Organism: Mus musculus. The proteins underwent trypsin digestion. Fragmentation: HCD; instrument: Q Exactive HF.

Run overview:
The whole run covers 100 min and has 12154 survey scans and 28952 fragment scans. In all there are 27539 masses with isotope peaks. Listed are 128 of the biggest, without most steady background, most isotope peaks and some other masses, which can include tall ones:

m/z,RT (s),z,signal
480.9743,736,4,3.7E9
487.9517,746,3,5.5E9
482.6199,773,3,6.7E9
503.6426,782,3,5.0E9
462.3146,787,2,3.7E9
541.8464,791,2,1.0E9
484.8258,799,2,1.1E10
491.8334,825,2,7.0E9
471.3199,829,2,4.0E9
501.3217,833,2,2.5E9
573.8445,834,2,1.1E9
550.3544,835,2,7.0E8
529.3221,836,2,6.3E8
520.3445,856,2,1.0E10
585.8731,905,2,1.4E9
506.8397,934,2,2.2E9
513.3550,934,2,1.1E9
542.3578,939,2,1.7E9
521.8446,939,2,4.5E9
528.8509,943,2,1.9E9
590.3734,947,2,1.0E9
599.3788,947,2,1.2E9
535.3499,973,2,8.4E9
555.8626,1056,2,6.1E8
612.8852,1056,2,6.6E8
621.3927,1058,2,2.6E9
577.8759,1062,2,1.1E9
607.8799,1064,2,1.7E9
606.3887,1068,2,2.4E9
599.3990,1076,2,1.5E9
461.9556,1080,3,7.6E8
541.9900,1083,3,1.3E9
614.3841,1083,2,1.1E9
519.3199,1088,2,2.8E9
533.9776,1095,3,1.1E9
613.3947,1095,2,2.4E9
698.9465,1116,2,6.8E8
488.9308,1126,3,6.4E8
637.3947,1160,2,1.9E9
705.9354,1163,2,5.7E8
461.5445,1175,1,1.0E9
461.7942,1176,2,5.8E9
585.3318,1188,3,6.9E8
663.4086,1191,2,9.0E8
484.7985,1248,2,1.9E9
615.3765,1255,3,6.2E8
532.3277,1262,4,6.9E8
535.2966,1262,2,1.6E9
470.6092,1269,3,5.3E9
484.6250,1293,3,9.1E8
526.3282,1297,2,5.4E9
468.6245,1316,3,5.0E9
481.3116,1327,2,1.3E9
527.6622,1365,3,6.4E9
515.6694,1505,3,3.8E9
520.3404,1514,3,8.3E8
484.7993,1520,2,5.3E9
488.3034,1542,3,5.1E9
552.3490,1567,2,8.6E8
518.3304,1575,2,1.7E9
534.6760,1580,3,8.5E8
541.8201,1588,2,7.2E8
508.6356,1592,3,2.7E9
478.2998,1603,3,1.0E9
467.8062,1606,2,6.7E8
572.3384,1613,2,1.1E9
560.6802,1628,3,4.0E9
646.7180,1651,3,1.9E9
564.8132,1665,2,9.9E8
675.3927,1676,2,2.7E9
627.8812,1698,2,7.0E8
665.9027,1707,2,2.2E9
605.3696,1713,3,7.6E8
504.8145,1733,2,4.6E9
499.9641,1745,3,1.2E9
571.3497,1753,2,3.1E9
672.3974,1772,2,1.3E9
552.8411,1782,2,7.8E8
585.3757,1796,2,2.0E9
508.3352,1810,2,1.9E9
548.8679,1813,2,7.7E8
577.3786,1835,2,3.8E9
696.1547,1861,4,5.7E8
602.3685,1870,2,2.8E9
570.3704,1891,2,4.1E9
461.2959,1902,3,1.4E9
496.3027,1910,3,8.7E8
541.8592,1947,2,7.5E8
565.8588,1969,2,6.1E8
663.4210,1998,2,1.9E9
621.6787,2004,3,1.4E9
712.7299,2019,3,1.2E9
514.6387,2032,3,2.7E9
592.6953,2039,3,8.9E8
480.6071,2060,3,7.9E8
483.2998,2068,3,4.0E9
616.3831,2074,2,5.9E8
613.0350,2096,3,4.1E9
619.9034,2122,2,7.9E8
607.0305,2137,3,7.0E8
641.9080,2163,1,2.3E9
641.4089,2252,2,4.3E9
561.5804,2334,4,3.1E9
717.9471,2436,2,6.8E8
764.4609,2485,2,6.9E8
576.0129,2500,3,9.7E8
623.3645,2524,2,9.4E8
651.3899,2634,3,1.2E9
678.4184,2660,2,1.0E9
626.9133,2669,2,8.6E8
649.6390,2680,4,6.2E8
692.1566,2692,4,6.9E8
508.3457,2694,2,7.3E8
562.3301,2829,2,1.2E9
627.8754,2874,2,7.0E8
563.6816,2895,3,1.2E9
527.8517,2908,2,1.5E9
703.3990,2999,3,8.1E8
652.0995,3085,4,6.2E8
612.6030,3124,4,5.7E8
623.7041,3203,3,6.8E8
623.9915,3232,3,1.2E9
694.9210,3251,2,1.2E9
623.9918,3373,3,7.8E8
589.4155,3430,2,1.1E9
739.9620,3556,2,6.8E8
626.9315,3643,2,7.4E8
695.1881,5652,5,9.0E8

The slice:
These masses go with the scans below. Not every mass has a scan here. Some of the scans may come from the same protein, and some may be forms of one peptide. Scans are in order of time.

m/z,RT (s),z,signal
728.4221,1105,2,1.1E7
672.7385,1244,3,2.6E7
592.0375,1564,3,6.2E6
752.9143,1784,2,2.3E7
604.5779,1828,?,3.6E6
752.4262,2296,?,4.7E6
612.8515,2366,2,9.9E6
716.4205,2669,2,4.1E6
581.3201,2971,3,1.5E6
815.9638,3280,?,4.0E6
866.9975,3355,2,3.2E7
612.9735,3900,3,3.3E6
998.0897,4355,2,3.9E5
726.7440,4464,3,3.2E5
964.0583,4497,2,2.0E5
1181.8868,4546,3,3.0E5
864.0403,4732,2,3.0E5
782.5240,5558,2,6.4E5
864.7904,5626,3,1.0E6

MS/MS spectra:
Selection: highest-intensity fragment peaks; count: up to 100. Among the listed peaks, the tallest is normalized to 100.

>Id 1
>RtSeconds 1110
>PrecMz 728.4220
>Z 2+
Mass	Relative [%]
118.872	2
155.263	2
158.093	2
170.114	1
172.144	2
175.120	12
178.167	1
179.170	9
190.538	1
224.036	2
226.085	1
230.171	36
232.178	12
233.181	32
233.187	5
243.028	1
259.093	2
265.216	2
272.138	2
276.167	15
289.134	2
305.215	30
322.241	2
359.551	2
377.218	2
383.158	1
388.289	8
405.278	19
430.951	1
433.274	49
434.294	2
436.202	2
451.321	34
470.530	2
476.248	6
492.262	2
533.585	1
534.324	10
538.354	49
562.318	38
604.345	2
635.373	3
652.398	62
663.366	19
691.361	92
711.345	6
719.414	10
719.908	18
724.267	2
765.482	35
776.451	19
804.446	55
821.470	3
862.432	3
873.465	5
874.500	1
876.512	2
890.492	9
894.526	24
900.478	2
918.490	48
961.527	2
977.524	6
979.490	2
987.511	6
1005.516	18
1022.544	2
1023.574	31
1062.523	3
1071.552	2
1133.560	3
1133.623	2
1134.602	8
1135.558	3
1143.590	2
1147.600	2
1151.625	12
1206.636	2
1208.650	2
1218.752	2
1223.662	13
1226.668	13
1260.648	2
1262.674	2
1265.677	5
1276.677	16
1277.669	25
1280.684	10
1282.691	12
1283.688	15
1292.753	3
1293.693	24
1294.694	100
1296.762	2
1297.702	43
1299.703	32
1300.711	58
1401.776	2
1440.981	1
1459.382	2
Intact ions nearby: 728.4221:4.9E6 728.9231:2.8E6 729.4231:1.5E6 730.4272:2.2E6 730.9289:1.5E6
Putative peptide: (+304.21)-QEELNSK(+304.21)
Conf.: 99%
Fragment matches: [(691.361, "b3"), (652.398, "y3"), (804.446, "b4"), (433.274, "b1"), (538.354, "y2"), (918.490, "b5"), (562.318, "b2"), (765.482, "y4"), (451.321, "y1"), (1023.574, "y6"), (305.215, "intact tag"), (894.526, "y5"), (405.278, "a1"), (663.366, "a3"), (776.451, "a4"), (719.908, "parent-NH3^2+"), (1005.516, "b6"), (534.324, "a2"), (719.414, "parent-H2O^2+"), (890.492, "a5"), (977.524, "a6"), (987.511, "b6-H2O"), (635.373, "y3-NH3"), (876.512, "y5-H2O"), (900.478, "b5-H2O"), (259.093, "int. EE"), (434.294, "y1-NH3")]

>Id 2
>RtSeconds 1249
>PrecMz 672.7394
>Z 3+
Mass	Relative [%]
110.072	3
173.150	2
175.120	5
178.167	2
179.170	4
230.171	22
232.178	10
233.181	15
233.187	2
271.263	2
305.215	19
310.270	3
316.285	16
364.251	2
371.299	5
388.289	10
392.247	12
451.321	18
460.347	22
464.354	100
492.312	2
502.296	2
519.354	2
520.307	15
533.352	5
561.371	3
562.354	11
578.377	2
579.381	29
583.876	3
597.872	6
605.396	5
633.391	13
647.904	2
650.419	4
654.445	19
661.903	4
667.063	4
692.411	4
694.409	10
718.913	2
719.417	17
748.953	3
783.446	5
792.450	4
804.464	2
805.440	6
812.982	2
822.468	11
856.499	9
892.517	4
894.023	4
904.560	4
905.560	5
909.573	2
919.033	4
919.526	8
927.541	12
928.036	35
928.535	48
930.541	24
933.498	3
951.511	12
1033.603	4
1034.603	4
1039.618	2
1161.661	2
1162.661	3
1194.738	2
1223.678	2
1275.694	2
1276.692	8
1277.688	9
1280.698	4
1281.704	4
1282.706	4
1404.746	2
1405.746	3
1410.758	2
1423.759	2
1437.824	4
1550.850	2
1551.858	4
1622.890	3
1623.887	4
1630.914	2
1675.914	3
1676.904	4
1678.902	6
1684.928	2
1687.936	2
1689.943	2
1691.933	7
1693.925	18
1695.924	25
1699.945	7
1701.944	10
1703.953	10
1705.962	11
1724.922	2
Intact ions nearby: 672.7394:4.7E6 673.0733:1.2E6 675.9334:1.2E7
Putative peptide: (+304.21)-SQLK(+304.21)EQDQK(+304.21)
Conf.: 99%
Fragment matches: [(579.381, "y2"), (305.215, "intact tag"), (451.321, "y1"), (719.417, "b7^2+"), (520.307, "b2"), (633.391, "b3"), (951.511, "y5"), (392.247, "b1"), (562.354, "y2-NH3"), (822.468, "y4"), (694.409, "y3"), (805.440, "y4-NH3"), (597.872, "b5^2+"), (533.352, "b4^2+"), (605.396, "a3"), (783.446, "b8^2+"), (1437.824, "b7"), (661.903, "b6^2+"), (667.063, "parent-NH3^3+"), (692.411, "y6^2+"), (561.371, "y2-H2O"), (933.498, "y5-H2O"), (748.953, "y7^2+"), (812.982, "y8^2+"), (492.312, "a2"), (364.251, "a1"), (804.464, "y4-H2O"), (502.296, "b2-H2O"), (1194.738, "b5")]

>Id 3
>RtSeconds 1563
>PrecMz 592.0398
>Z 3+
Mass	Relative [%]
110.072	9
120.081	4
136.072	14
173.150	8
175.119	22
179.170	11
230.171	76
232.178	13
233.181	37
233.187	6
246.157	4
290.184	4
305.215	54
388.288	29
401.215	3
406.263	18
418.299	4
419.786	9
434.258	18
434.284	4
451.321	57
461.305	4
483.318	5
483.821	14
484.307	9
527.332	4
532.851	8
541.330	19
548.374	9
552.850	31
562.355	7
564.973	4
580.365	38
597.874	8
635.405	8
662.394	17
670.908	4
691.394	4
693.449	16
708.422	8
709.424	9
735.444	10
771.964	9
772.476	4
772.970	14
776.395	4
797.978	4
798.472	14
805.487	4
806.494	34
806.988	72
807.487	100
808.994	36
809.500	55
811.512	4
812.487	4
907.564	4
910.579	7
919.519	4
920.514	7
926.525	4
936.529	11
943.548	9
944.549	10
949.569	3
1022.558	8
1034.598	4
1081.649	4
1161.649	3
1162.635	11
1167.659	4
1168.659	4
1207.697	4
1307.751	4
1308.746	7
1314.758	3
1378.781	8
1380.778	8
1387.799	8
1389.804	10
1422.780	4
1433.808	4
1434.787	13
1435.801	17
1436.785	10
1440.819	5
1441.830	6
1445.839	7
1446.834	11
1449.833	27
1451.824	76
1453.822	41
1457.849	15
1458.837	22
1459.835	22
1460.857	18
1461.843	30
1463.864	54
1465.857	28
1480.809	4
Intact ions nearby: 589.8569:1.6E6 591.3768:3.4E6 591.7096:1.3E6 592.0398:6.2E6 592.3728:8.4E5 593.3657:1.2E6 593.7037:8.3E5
Putative peptide: (+304.21)-TK(+304.21)ENLEK(+304.21)
Conf.: 99%
Fragment matches: [(807.487, "y4"), (451.321, "y1"), (305.215, "intact tag"), (580.365, "y2"), (541.330, "b4^2+"), (406.263, "b1"), (662.394, "b6^2+"), (693.449, "y3"), (936.529, "y5"), (419.786, "b2^2+"), (484.307, "b3^2+"), (597.874, "b5^2+"), (562.355, "y2-H2O"), (1081.649, "b4")]

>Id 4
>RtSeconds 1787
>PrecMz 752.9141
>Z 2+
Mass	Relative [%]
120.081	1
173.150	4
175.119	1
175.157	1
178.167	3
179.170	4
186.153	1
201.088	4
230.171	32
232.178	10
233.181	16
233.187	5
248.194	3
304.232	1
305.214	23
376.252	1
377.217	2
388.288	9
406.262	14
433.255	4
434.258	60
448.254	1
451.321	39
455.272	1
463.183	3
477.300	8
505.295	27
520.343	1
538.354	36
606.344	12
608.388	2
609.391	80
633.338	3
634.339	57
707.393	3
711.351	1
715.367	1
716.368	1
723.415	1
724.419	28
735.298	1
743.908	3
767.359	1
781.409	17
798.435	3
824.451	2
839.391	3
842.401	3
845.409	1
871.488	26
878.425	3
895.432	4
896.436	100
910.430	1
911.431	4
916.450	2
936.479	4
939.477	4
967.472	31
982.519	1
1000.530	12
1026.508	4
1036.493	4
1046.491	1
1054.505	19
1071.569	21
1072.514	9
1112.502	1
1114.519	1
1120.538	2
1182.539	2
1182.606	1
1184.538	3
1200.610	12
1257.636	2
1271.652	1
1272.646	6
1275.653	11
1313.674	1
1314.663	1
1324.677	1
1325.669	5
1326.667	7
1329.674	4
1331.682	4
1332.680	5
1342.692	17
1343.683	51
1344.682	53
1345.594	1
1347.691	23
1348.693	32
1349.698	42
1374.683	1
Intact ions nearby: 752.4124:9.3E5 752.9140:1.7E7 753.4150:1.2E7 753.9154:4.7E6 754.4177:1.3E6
Putative peptide: (+304.21)-EAEFDASK(+304.21)
Conf.: 99%
Fragment matches: [(896.436, "b5"), (609.391, "y3"), (434.258, "b1"), (634.339, "b3"), (451.321, "y1"), (538.354, "y2"), (967.472, "b6"), (724.419, "y4"), (505.295, "b2"), (871.488, "y5"), (305.214, "intact tag"), (1071.569, "y7"), (1054.505, "b7"), (781.409, "b4"), (406.262, "a1"), (1000.530, "y6"), (606.344, "a3"), (477.300, "a2"), (939.477, "a6"), (1036.493, "b7-H2O"), (1026.508, "a7"), (201.088, "int. AE"), (878.425, "b5-H2O"), (743.908, "parent-H2O^2+"), (707.393, "y4-NH3"), (463.183, "int. AEFD"), (120.081, "imm F"), (520.343, "y2-H2O"), (982.519, "y6-H2O")]

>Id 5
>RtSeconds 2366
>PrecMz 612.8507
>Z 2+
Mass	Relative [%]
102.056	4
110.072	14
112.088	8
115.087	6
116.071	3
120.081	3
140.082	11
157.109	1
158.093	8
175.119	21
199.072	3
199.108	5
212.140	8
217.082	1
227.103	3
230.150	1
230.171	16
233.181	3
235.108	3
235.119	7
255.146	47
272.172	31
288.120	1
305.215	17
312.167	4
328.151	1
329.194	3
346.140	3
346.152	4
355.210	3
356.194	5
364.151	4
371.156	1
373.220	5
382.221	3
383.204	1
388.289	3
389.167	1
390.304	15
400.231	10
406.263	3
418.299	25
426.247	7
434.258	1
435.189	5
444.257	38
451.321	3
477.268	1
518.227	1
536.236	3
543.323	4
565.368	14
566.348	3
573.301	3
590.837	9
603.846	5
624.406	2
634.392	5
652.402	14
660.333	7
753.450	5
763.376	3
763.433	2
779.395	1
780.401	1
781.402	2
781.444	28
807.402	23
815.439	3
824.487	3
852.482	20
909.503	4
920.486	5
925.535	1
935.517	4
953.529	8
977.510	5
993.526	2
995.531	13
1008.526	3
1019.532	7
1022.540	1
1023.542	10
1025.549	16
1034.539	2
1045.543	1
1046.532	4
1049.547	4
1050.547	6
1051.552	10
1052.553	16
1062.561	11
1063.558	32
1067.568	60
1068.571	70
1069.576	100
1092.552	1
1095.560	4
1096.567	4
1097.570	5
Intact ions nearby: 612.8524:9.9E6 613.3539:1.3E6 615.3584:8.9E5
Putative peptide: (+304.21)-IFSEATPR
Conf.: 99%
Fragment matches: [(255.146, "y2-NH3"), (444.257, "y4"), (272.172, "y2"), (781.444, "b4"), (418.299, "b1"), (807.402, "y7"), (175.119, "y1"), (852.482, "b5"), (305.215, "intact tag"), (390.304, "a1"), (565.368, "b2"), (652.402, "b3"), (158.093, "y1-NH3"), (953.529, "b6"), (112.088, "imm R-NH3"), (426.247, "y4-H2O"), (660.333, "y6"), (603.846, "parent-H2O^2+"), (373.220, "y3"), (634.392, "b3-H2O"), (435.189, "int. FSEA"), (356.194, "y3-NH3"), (753.450, "a4"), (102.056, "imm E"), (935.517, "b6-H2O"), (364.151, "int. FSE"), (346.140, "int. FSE-H2O"), (573.301, "y5"), (120.081, "imm F"), (355.210, "y3-H2O"), (824.487, "a5"), (763.433, "b4-H2O"), (624.406, "a3"), (288.120, "int. SEA"), (925.535, "a6"), (157.109, "y1-H2O"), (389.167, "int. SEAT")]

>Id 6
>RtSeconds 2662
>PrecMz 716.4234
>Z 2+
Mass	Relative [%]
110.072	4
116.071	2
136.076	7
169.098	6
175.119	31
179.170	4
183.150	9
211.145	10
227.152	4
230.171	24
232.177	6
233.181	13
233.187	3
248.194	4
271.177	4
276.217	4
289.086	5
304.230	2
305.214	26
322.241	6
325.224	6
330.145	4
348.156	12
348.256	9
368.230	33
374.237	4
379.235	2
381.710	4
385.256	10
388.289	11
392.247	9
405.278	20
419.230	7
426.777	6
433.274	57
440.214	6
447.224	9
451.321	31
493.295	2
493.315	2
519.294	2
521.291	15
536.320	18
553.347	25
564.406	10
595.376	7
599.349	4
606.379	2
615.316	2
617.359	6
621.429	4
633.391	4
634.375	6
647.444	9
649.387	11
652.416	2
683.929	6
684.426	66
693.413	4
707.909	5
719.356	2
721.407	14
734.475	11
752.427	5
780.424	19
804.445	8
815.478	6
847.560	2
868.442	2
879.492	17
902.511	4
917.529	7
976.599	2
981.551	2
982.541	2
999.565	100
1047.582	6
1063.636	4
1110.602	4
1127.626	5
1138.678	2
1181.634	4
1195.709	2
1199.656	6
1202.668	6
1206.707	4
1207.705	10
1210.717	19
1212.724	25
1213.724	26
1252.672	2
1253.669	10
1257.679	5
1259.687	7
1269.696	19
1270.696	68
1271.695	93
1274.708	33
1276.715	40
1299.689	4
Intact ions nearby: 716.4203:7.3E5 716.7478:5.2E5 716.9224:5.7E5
Putative peptide: (+304.21)-QPSYVPAPLR
Conf.: 99%
Fragment matches: [(999.565, "y9"), (433.274, "b1"), (368.230, "y3-NH3"), (175.119, "y1"), (305.214, "intact tag"), (553.347, "y5"), (405.278, "a1"), (780.424, "b4"), (536.320, "y5-NH3"), (879.492, "b5"), (348.156, "int. PSY"), (385.256, "y3"), (447.224, "int. PSYV"), (136.076, "imm Y"), (815.478, "y7"), (1047.582, "b7"), (617.359, "b3"), (752.427, "a4"), (707.909, "parent-NH3^2+"), (271.177, "y2-NH3"), (599.349, "b3-H2O"), (902.511, "y8"), (330.145, "int. PSY-H2O"), (982.541, "y9-NH3"), (379.235, "int. PAPL"), (652.416, "y6"), (615.316, "int. PSYVPA"), (981.551, "y9-H2O")]

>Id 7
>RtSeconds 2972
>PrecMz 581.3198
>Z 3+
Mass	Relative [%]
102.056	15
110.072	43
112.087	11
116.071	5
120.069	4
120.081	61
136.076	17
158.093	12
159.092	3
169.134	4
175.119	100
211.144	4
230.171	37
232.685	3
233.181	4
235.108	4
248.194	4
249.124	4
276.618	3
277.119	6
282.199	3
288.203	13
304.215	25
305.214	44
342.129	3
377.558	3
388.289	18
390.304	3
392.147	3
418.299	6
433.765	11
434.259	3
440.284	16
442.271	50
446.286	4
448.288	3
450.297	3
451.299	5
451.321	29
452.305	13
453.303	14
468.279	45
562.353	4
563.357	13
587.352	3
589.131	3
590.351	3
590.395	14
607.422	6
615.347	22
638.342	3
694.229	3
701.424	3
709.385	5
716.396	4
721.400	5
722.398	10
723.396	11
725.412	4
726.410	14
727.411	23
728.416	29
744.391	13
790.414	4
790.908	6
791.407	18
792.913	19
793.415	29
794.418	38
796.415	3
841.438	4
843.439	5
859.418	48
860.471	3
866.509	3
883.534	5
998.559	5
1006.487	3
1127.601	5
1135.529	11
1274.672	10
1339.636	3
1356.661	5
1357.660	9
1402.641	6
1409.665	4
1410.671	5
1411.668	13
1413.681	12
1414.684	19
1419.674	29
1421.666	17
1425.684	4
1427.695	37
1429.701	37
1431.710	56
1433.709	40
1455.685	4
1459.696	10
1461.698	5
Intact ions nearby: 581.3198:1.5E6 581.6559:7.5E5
Putative peptide: (+304.21)-YFEDFEK(+304.21)R
Conf.: 99%
Fragment matches: [(175.119, "y1"), (120.081, "imm F"), (442.271, "y4^2+"), (859.418, "b4"), (468.279, "b1"), (305.214, "intact tag"), (304.215, "y2^2+"), (615.347, "b2"), (136.076, "imm Y"), (440.284, "a1"), (102.056, "imm E"), (590.395, "y2-NH3"), (744.391, "b3"), (158.093, "y1-NH3"), (112.087, "imm R-NH3"), (1135.529, "b6"), (1274.672, "y7"), (607.422, "y2"), (998.559, "y5"), (1127.601, "y6"), (883.534, "y4"), (716.396, "a3"), (866.509, "y4-NH3"), (587.352, "a2"), (1006.487, "b5"), (392.147, "int. FED")]

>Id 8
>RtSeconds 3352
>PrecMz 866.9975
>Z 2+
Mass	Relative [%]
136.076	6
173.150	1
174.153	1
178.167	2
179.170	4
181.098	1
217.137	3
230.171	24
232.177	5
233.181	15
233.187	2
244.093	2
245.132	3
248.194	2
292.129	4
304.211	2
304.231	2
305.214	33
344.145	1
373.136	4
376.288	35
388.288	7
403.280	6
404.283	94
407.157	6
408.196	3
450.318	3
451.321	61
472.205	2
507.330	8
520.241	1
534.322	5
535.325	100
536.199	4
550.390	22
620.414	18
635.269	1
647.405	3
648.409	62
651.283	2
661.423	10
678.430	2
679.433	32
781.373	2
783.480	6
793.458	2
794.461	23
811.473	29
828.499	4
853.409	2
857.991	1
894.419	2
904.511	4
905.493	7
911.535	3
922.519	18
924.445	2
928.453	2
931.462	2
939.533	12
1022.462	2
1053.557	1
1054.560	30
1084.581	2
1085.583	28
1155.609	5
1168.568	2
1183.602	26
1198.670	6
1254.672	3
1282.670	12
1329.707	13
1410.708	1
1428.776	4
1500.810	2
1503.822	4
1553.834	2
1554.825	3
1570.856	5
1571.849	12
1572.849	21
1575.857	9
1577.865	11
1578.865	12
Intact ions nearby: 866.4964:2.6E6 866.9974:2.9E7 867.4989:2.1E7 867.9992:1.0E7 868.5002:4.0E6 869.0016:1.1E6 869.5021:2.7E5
Putative peptide: (+304.21)-VMIYQDEVK(+304.21)
Conf.: 99%
Fragment matches: [(535.325, "b2"), (404.283, "b1"), (648.409, "b3"), (451.321, "y1"), (376.288, "a1"), (305.214, "intact tag"), (679.433, "y3"), (1054.560, "b6"), (811.473, "b4"), (1085.583, "y6"), (1183.602, "b7"), (794.461, "y4"), (550.390, "y2"), (620.414, "a3"), (922.519, "y5"), (1329.707, "y8"), (1282.670, "b8"), (939.533, "b5"), (661.423, "y3-H2O"), (507.330, "a2"), (905.493, "y5-NH3"), (1198.670, "y7"), (407.157, "int. YQD"), (783.480, "a4"), (136.076, "imm Y"), (1155.609, "a7"), (536.199, "int. YQDE"), (373.136, "int. QDE"), (292.129, "int. YQ"), (904.511, "y5-H2O"), (1254.672, "a8"), (245.132, "int. MI"), (408.196, "int. MIY"), (911.535, "a5"), (217.137, "int. MI-CO"), (244.093, "int. QD"), (472.205, "int. QDEV"), (793.458, "b4-H2O"), (344.145, "int. DEV"), (520.241, "int. IYQD"), (857.991, "parent-H2O^2+")]

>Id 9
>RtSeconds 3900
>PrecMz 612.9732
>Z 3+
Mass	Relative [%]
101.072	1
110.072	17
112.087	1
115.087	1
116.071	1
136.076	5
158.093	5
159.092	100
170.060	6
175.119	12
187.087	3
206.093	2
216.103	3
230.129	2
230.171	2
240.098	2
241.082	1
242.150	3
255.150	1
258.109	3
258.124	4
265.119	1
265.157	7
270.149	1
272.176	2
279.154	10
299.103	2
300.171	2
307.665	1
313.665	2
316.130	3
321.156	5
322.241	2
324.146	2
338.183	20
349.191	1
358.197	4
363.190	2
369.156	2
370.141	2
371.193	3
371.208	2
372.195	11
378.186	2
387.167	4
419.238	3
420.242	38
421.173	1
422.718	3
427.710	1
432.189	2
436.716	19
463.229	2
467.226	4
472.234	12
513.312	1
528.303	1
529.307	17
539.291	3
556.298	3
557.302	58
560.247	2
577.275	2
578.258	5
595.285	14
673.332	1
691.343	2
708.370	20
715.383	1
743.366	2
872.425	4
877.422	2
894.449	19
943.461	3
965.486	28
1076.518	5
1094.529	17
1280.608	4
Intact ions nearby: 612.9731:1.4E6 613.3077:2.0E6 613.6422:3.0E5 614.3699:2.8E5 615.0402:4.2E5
Putative peptide: (+304.21)-DHWEAWLQEYR
Conf.: 99%
Fragment matches: [(159.092, "imm W"), (557.302, "b2"), (420.242, "b1"), (965.486, "y7"), (708.370, "y5"), (338.183, "y2"), (894.449, "y6"), (436.716, "b4^2+"), (110.072, "imm H"), (1094.529, "y8"), (529.307, "a2"), (595.285, "y4"), (472.234, "b5^2+"), (175.119, "y1"), (372.195, "b3^2+"), (279.154, "b2^2+"), (136.076, "imm Y"), (158.093, "y1-NH3"), (321.156, "y2-NH3"), (1076.518, "y8-H2O"), (578.258, "y4-NH3"), (258.124, "int. AW"), (467.226, "y3"), (872.425, "b4"), (387.167, "int. WEA"), (1280.608, "y9"), (539.291, "b2-H2O"), (242.150, "int. LQ"), (316.130, "int. WE"), (943.461, "b5"), (258.109, "int. QE"), (371.193, "int. LQE"), (577.275, "y4-H2O"), (272.176, "int. WL-CO"), (324.146, "int. HW"), (371.208, "int. AWL"), (463.229, "b5-H2O^2+"), (363.190, "b3-H2O^2+"), (300.171, "int. WL"), (691.343, "y5-NH3"), (877.422, "y6-NH3"), (230.129, "int. AW-CO"), (240.098, "int. QE-H2O"), (369.156, "int. WEA-H2O"), (715.383, "a3"), (101.072, "imm Q"), (270.149, "b2-H2O^2+"), (112.087, "imm R-NH3"), (427.710, "b4-H2O^2+"), (421.173, "int. QEY")]

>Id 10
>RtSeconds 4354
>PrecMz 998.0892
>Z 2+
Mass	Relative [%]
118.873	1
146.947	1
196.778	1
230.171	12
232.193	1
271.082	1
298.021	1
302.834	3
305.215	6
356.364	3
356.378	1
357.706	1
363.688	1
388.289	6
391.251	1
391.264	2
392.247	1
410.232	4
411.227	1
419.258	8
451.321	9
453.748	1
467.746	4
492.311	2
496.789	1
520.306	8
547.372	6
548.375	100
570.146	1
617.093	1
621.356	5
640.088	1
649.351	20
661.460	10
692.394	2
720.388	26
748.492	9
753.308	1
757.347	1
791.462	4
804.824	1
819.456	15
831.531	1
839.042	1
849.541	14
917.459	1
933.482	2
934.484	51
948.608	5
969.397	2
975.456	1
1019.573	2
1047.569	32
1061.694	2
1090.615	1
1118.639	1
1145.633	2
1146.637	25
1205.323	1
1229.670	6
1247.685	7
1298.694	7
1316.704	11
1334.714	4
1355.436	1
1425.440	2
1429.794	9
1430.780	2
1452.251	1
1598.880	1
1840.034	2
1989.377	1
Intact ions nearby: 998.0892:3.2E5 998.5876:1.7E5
Putative peptide: (+304.21)-NTEAVDLVTSLPK(+304.21)
Conf.: 99%
Fragment matches: [(548.375, "y2"), (934.484, "b6"), (1047.569, "b7"), (720.388, "b4"), (1146.637, "b8"), (649.351, "b3"), (819.456, "b5"), (849.541, "y5"), (1316.704, "b10-H2O"), (661.460, "y3"), (1429.794, "b11-H2O"), (451.321, "y1"), (748.492, "y4"), (419.258, "b1"), (520.306, "b2"), (1247.685, "b9"), (1229.670, "b9-H2O"), (305.215, "intact tag"), (948.608, "y6"), (621.356, "a3"), (791.462, "a5"), (1334.714, "b10"), (391.264, "a1"), (692.394, "a4"), (492.311, "a2"), (1061.694, "y7"), (1430.780, "b11-NH3"), (1019.573, "a7"), (1118.639, "a8"), (917.459, "b6-NH3"), (831.531, "y5-H2O")]

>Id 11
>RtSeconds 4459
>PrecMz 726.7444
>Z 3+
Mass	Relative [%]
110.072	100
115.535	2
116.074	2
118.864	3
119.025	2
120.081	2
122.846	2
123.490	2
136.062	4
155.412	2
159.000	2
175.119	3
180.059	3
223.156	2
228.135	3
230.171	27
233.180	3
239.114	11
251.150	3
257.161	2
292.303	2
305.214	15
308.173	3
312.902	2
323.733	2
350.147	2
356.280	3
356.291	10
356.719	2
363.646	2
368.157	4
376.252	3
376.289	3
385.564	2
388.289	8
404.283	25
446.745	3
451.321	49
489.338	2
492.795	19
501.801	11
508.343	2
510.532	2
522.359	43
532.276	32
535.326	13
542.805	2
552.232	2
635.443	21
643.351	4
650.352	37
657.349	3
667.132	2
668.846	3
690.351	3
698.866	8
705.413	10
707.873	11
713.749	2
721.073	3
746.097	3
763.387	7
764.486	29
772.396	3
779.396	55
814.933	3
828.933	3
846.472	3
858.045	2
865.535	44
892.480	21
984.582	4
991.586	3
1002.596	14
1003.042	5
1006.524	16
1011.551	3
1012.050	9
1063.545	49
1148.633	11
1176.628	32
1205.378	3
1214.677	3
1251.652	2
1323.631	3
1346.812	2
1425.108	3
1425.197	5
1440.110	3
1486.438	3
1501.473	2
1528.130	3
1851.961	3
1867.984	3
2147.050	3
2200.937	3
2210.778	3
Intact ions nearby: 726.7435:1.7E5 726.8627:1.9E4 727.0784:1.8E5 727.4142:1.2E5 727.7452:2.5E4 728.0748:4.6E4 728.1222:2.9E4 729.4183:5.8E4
Putative peptide: (+304.21)-VMDELNGLHTELAK(+304.21)
Conf.: 99%
Fragment matches: [(110.072, "imm H"), (779.396, "b4"), (451.321, "y1"), (1063.545, "b7"), (865.535, "y5"), (522.359, "y2"), (650.352, "b3"), (1176.628, "b8"), (764.486, "y4"), (404.283, "b1"), (892.480, "b5"), (635.443, "y3"), (492.795, "y6-H2O^2+"), (1006.524, "b6"), (305.214, "intact tag"), (1002.596, "y6"), (535.326, "b2"), (239.114, "int. HT"), (501.801, "y6^2+"), (1148.633, "a8"), (707.873, "b10^2+"), (698.866, "b10-H2O^2+"), (763.387, "b11-H2O^2+"), (984.582, "y6-H2O"), (368.157, "int. HTE"), (828.933, "b12^2+"), (657.349, "b9^2+"), (228.135, "int. LN"), (772.396, "b11^2+"), (376.289, "a1"), (308.173, "int. GLH"), (721.073, "parent-NH3^3+"), (251.150, "int. LH"), (223.156, "int. LH-CO"), (350.147, "int. HTE-H2O")]

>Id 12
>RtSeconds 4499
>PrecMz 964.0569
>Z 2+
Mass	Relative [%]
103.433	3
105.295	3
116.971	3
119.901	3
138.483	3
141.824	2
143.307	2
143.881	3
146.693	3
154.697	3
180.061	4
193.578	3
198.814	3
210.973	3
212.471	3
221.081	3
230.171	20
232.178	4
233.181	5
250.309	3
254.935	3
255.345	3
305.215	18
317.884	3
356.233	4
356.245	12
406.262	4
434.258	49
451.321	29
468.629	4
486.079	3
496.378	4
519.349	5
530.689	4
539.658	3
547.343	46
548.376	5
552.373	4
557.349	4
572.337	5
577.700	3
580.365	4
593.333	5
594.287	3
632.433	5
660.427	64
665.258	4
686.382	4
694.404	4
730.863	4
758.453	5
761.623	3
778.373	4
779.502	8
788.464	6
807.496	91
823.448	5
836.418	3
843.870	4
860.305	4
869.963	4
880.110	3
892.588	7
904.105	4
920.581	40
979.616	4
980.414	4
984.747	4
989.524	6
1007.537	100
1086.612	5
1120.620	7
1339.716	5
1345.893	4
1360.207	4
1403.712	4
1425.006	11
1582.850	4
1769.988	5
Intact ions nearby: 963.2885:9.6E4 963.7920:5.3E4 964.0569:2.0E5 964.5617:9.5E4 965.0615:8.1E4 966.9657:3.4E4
Putative peptide: (+304.21)-EILFIPSENEK(+304.21)
Conf.: 99%
Fragment matches: [(1007.537, "y6"), (807.496, "b4"), (660.427, "b3"), (434.258, "b1"), (547.343, "b2"), (920.581, "b5"), (451.321, "y1"), (305.215, "intact tag"), (779.502, "a4"), (1120.620, "y7"), (892.588, "a5"), (989.524, "y6-H2O"), (632.433, "a3"), (823.448, "y4"), (519.349, "a2"), (406.262, "a1"), (580.365, "y2"), (694.404, "y3")]

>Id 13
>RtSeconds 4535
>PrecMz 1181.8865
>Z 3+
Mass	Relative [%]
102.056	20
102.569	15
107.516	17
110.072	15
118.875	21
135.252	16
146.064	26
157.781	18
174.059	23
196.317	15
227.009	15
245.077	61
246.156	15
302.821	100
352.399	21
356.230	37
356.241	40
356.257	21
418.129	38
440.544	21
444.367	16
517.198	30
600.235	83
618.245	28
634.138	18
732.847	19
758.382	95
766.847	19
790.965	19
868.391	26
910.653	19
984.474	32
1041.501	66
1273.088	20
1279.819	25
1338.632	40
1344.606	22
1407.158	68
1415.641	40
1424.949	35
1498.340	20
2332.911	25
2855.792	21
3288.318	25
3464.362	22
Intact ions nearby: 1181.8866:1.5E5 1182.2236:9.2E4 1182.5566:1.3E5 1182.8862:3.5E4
Putative peptide: (+42.01)-MEDVTLHIVERPYSGFPDASSEGPEPTQGEAR
Conf.: 90%
Fragment matches: [(758.382, "y7"), (600.235, "b5-H2O"), (1407.158, "y26^2+"), (1041.501, "y10"), (245.077, "int. ED"), (1415.641, "y14"), (1338.632, "y25^2+"), (418.129, "b3"), (984.474, "y9"), (517.198, "b4"), (618.245, "b5"), (868.391, "b7"), (146.064, "a1"), (174.059, "b1"), (1344.606, "y13"), (1273.088, "y24-H2O^2+"), (102.056, "imm E"), (110.072, "imm H"), (246.156, "y2")]

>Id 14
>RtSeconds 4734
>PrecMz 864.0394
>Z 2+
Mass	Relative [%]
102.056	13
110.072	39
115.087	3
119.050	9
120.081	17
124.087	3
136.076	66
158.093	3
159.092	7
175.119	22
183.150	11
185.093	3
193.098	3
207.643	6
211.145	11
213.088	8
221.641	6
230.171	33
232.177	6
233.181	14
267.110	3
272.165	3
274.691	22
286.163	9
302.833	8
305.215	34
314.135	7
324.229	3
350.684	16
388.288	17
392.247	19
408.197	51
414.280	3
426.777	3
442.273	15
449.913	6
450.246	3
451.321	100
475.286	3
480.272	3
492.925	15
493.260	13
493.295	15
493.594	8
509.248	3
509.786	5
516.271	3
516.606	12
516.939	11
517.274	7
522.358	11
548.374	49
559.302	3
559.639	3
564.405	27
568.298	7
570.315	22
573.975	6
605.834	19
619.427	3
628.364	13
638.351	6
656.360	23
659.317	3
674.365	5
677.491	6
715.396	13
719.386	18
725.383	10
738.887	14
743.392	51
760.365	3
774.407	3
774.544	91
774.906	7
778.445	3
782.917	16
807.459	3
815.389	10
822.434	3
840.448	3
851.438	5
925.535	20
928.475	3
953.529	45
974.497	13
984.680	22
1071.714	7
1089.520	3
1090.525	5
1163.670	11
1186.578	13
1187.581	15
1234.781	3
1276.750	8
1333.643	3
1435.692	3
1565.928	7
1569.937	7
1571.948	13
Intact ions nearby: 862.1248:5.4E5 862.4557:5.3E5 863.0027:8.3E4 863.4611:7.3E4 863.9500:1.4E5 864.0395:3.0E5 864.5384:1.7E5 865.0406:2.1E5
Putative peptide: (+304.21)-STYSPLPLLK(+304.21)
Conf.: 99%
Fragment matches: [(451.321, "y1"), (774.544, "y4"), (136.076, "imm Y"), (743.392, "b4"), (953.529, "b6"), (305.215, "intact tag"), (564.405, "y2"), (656.360, "b3"), (984.680, "y6"), (925.535, "a6"), (392.247, "b1"), (493.295, "b2"), (628.364, "a3"), (715.396, "a4"), (1163.670, "b8"), (725.383, "b4-H2O"), (1276.750, "b9"), (1071.714, "y7"), (638.351, "b3-H2O"), (677.491, "y3"), (822.434, "b5-H2O"), (475.286, "b2-H2O"), (840.448, "b5"), (324.229, "int. LPL"), (1234.781, "y8")]

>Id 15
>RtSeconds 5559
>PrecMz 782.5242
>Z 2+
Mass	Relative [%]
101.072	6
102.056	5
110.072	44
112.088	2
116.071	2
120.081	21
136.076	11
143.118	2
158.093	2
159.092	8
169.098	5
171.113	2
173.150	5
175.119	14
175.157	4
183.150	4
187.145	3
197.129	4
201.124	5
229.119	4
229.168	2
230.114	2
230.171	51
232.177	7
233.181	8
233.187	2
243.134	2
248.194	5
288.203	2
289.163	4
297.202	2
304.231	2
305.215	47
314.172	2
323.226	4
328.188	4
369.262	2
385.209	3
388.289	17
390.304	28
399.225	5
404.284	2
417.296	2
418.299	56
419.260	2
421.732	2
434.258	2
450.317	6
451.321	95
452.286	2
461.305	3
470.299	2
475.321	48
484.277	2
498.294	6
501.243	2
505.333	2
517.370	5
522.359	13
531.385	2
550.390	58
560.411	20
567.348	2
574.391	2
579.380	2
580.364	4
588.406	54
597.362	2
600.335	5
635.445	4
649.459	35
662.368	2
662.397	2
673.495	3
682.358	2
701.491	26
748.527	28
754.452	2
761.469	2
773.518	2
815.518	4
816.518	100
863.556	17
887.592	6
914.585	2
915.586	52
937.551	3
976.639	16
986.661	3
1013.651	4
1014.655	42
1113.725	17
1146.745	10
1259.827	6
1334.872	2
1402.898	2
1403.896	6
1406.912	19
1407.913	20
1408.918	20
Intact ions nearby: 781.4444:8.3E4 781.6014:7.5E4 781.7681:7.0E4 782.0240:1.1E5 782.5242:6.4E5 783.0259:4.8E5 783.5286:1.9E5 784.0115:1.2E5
Putative peptide: (+304.21)-LGILDVVVK(+304.21)
Conf.: 99%
Fragment matches: [(816.518, "b5"), (451.321, "y1"), (550.390, "y2"), (418.299, "b1"), (588.406, "b3"), (915.586, "b6"), (475.321, "b2"), (305.215, "intact tag"), (1014.655, "b7"), (649.459, "y3"), (748.527, "y4"), (390.304, "a1"), (701.491, "b4"), (560.411, "a3"), (863.556, "y5"), (1113.725, "b8"), (976.639, "y6"), (1146.745, "y8"), (887.592, "a6"), (399.225, "int. GILD"), (201.124, "int. LD-CO"), (328.188, "int. LDV"), (229.119, "int. LD"), (986.661, "a7"), (673.495, "a4"), (773.518, "parent-H2O^2+"), (171.113, "int. GI"), (314.172, "int. DVV"), (143.118, "int. GI-CO")]

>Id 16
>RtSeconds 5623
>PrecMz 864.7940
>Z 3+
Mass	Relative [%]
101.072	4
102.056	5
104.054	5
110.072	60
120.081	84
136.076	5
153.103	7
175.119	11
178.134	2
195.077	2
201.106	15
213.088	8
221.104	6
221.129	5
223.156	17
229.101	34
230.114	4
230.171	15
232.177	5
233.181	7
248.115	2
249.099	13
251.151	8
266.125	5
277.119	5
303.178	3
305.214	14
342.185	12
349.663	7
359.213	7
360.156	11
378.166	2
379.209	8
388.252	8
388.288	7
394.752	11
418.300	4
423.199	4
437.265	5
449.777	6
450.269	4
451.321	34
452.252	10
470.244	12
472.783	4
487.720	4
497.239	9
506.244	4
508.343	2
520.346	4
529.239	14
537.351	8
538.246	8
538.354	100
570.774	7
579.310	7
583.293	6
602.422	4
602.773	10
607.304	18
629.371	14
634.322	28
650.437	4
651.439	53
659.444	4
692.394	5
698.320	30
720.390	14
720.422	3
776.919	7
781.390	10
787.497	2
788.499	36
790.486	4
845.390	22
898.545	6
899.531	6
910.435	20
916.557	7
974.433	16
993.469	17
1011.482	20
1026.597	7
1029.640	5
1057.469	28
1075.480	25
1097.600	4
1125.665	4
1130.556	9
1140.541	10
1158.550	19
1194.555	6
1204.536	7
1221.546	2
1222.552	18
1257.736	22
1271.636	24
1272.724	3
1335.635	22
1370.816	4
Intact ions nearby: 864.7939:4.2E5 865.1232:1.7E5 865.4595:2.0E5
Putative peptide: (+304.21)-M(+15.99)MDFETFLPMLQHISK(+304.21)
Conf.: 95%
Fragment matches: [(538.354, "y2"), (120.081, "imm F"), (110.072, "imm H"), (651.439, "y3"), (788.499, "y4"), (451.321, "y1"), (229.101, "int. PM"), (698.320, "b3"), (634.322, "b3-CH4SO"), (1057.469, "b6-H2O"), (1075.480, "b6"), (1271.636, "b8-CH4SO"), (1335.635, "b8"), (845.390, "b4"), (1257.736, "y8"), (910.435, "b5-CH4SO"), (1011.482, "b6-CH4SO"), (1158.550, "b7-CH4SO"), (1222.552, "b7"), (607.304, "int. PMLQH"), (223.156, "int. HI-CO"), (974.433, "b5"), (201.106, "int. PM-CO"), (629.371, "y8^2+"), (720.390, "int. PMLQHI"), (305.214, "intact tag"), (342.185, "int. LPM"), (470.244, "int. PMLQ"), (394.752, "y4^2+"), (360.156, "int. FET-H2O"), (452.252, "b1"), (781.390, "b4-CH4SO"), (251.151, "int. HI"), (379.209, "int. LQH"), (1204.536, "b7-H2O"), (916.557, "y5"), (899.531, "y5-NH3"), (898.545, "y5-H2O"), (1194.555, "a7"), (583.293, "b2"), (449.777, "y5-H2O^2+"), (1029.640, "y6"), (277.119, "int. FE"), (266.125, "int. QH"), (102.056, "imm E"), (104.054, "imm M"), (101.072, "imm Q"), (450.269, "y5-NH3^2+"), (1370.816, "y9"), (520.346, "y2-H2O"), (378.166, "int. FET")]

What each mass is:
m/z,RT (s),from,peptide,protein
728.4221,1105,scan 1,(+304.21)-QEELNSK(+304.21),Myl3
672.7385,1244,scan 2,(+304.21)-SQLK(+304.21)EQDQK(+304.21),Lmo7
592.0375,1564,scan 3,(+304.21)-TK(+304.21)ENLEK(+304.21),Cavin1
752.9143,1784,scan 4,(+304.21)-EAEFDASK(+304.21),Myl3
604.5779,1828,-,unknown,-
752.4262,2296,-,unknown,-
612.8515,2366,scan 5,(+304.21)-IFSEATPR,Sirt2
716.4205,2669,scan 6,(+304.21)-QPSYVPAPLR,Lmo7
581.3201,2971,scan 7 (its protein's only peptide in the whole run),(+304.21)-YFEDFEK(+304.21)R,Polb (rests on one peptide)
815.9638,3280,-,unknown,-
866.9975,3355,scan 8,(+304.21)-VMIYQDEVK(+304.21),Cavin1
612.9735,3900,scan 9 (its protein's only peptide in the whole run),(+304.21)-DHWEAWLQEYR,Selenoo (rests on one peptide)
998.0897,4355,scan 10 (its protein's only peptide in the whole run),(+304.21)-NTEAVDLVTSLPK(+304.21),Mrpl27 (rests on one peptide)
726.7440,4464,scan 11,(+304.21)-VMDELNGLHTELAK(+304.21),Appl2
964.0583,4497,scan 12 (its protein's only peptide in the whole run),(+304.21)-EILFIPSENEK(+304.21),Ngly1 (rests on one peptide)
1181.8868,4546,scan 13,(+42.01)-MEDVTLHIVERPYSGFPDASSEGPEPTQGEAR,Cavin1
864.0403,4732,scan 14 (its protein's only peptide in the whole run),(+304.21)-STYSPLPLLK(+304.21),CEFIP (rests on one peptide)
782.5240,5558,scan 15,(+304.21)-LGILDVVVK(+304.21),Ehhadh
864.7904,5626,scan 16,(+304.21)-M(+15.99)MDFETFLPMLQHISK(+304.21),Myl3

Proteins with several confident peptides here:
- Scans 1, 4 and 16: 3 peptides of Myosin light chain 3 (Myl3, P09542). These scans cover residues 43-50 and 110-132 of its 204 residues.
- Scans 2 and 6: 2 peptides of LIM domain only 7 (Lmo7, A0AAQ4VMW3). These scans cover residues 268-277 and 677-685 of its 1713 residues.
- Scans 3, 8 and 13: 3 peptides of Caveolae-associated protein 1 (Cavin1, O54724). These scans cover residues 1-32, 155-163 and 261-267 of its 392 residues.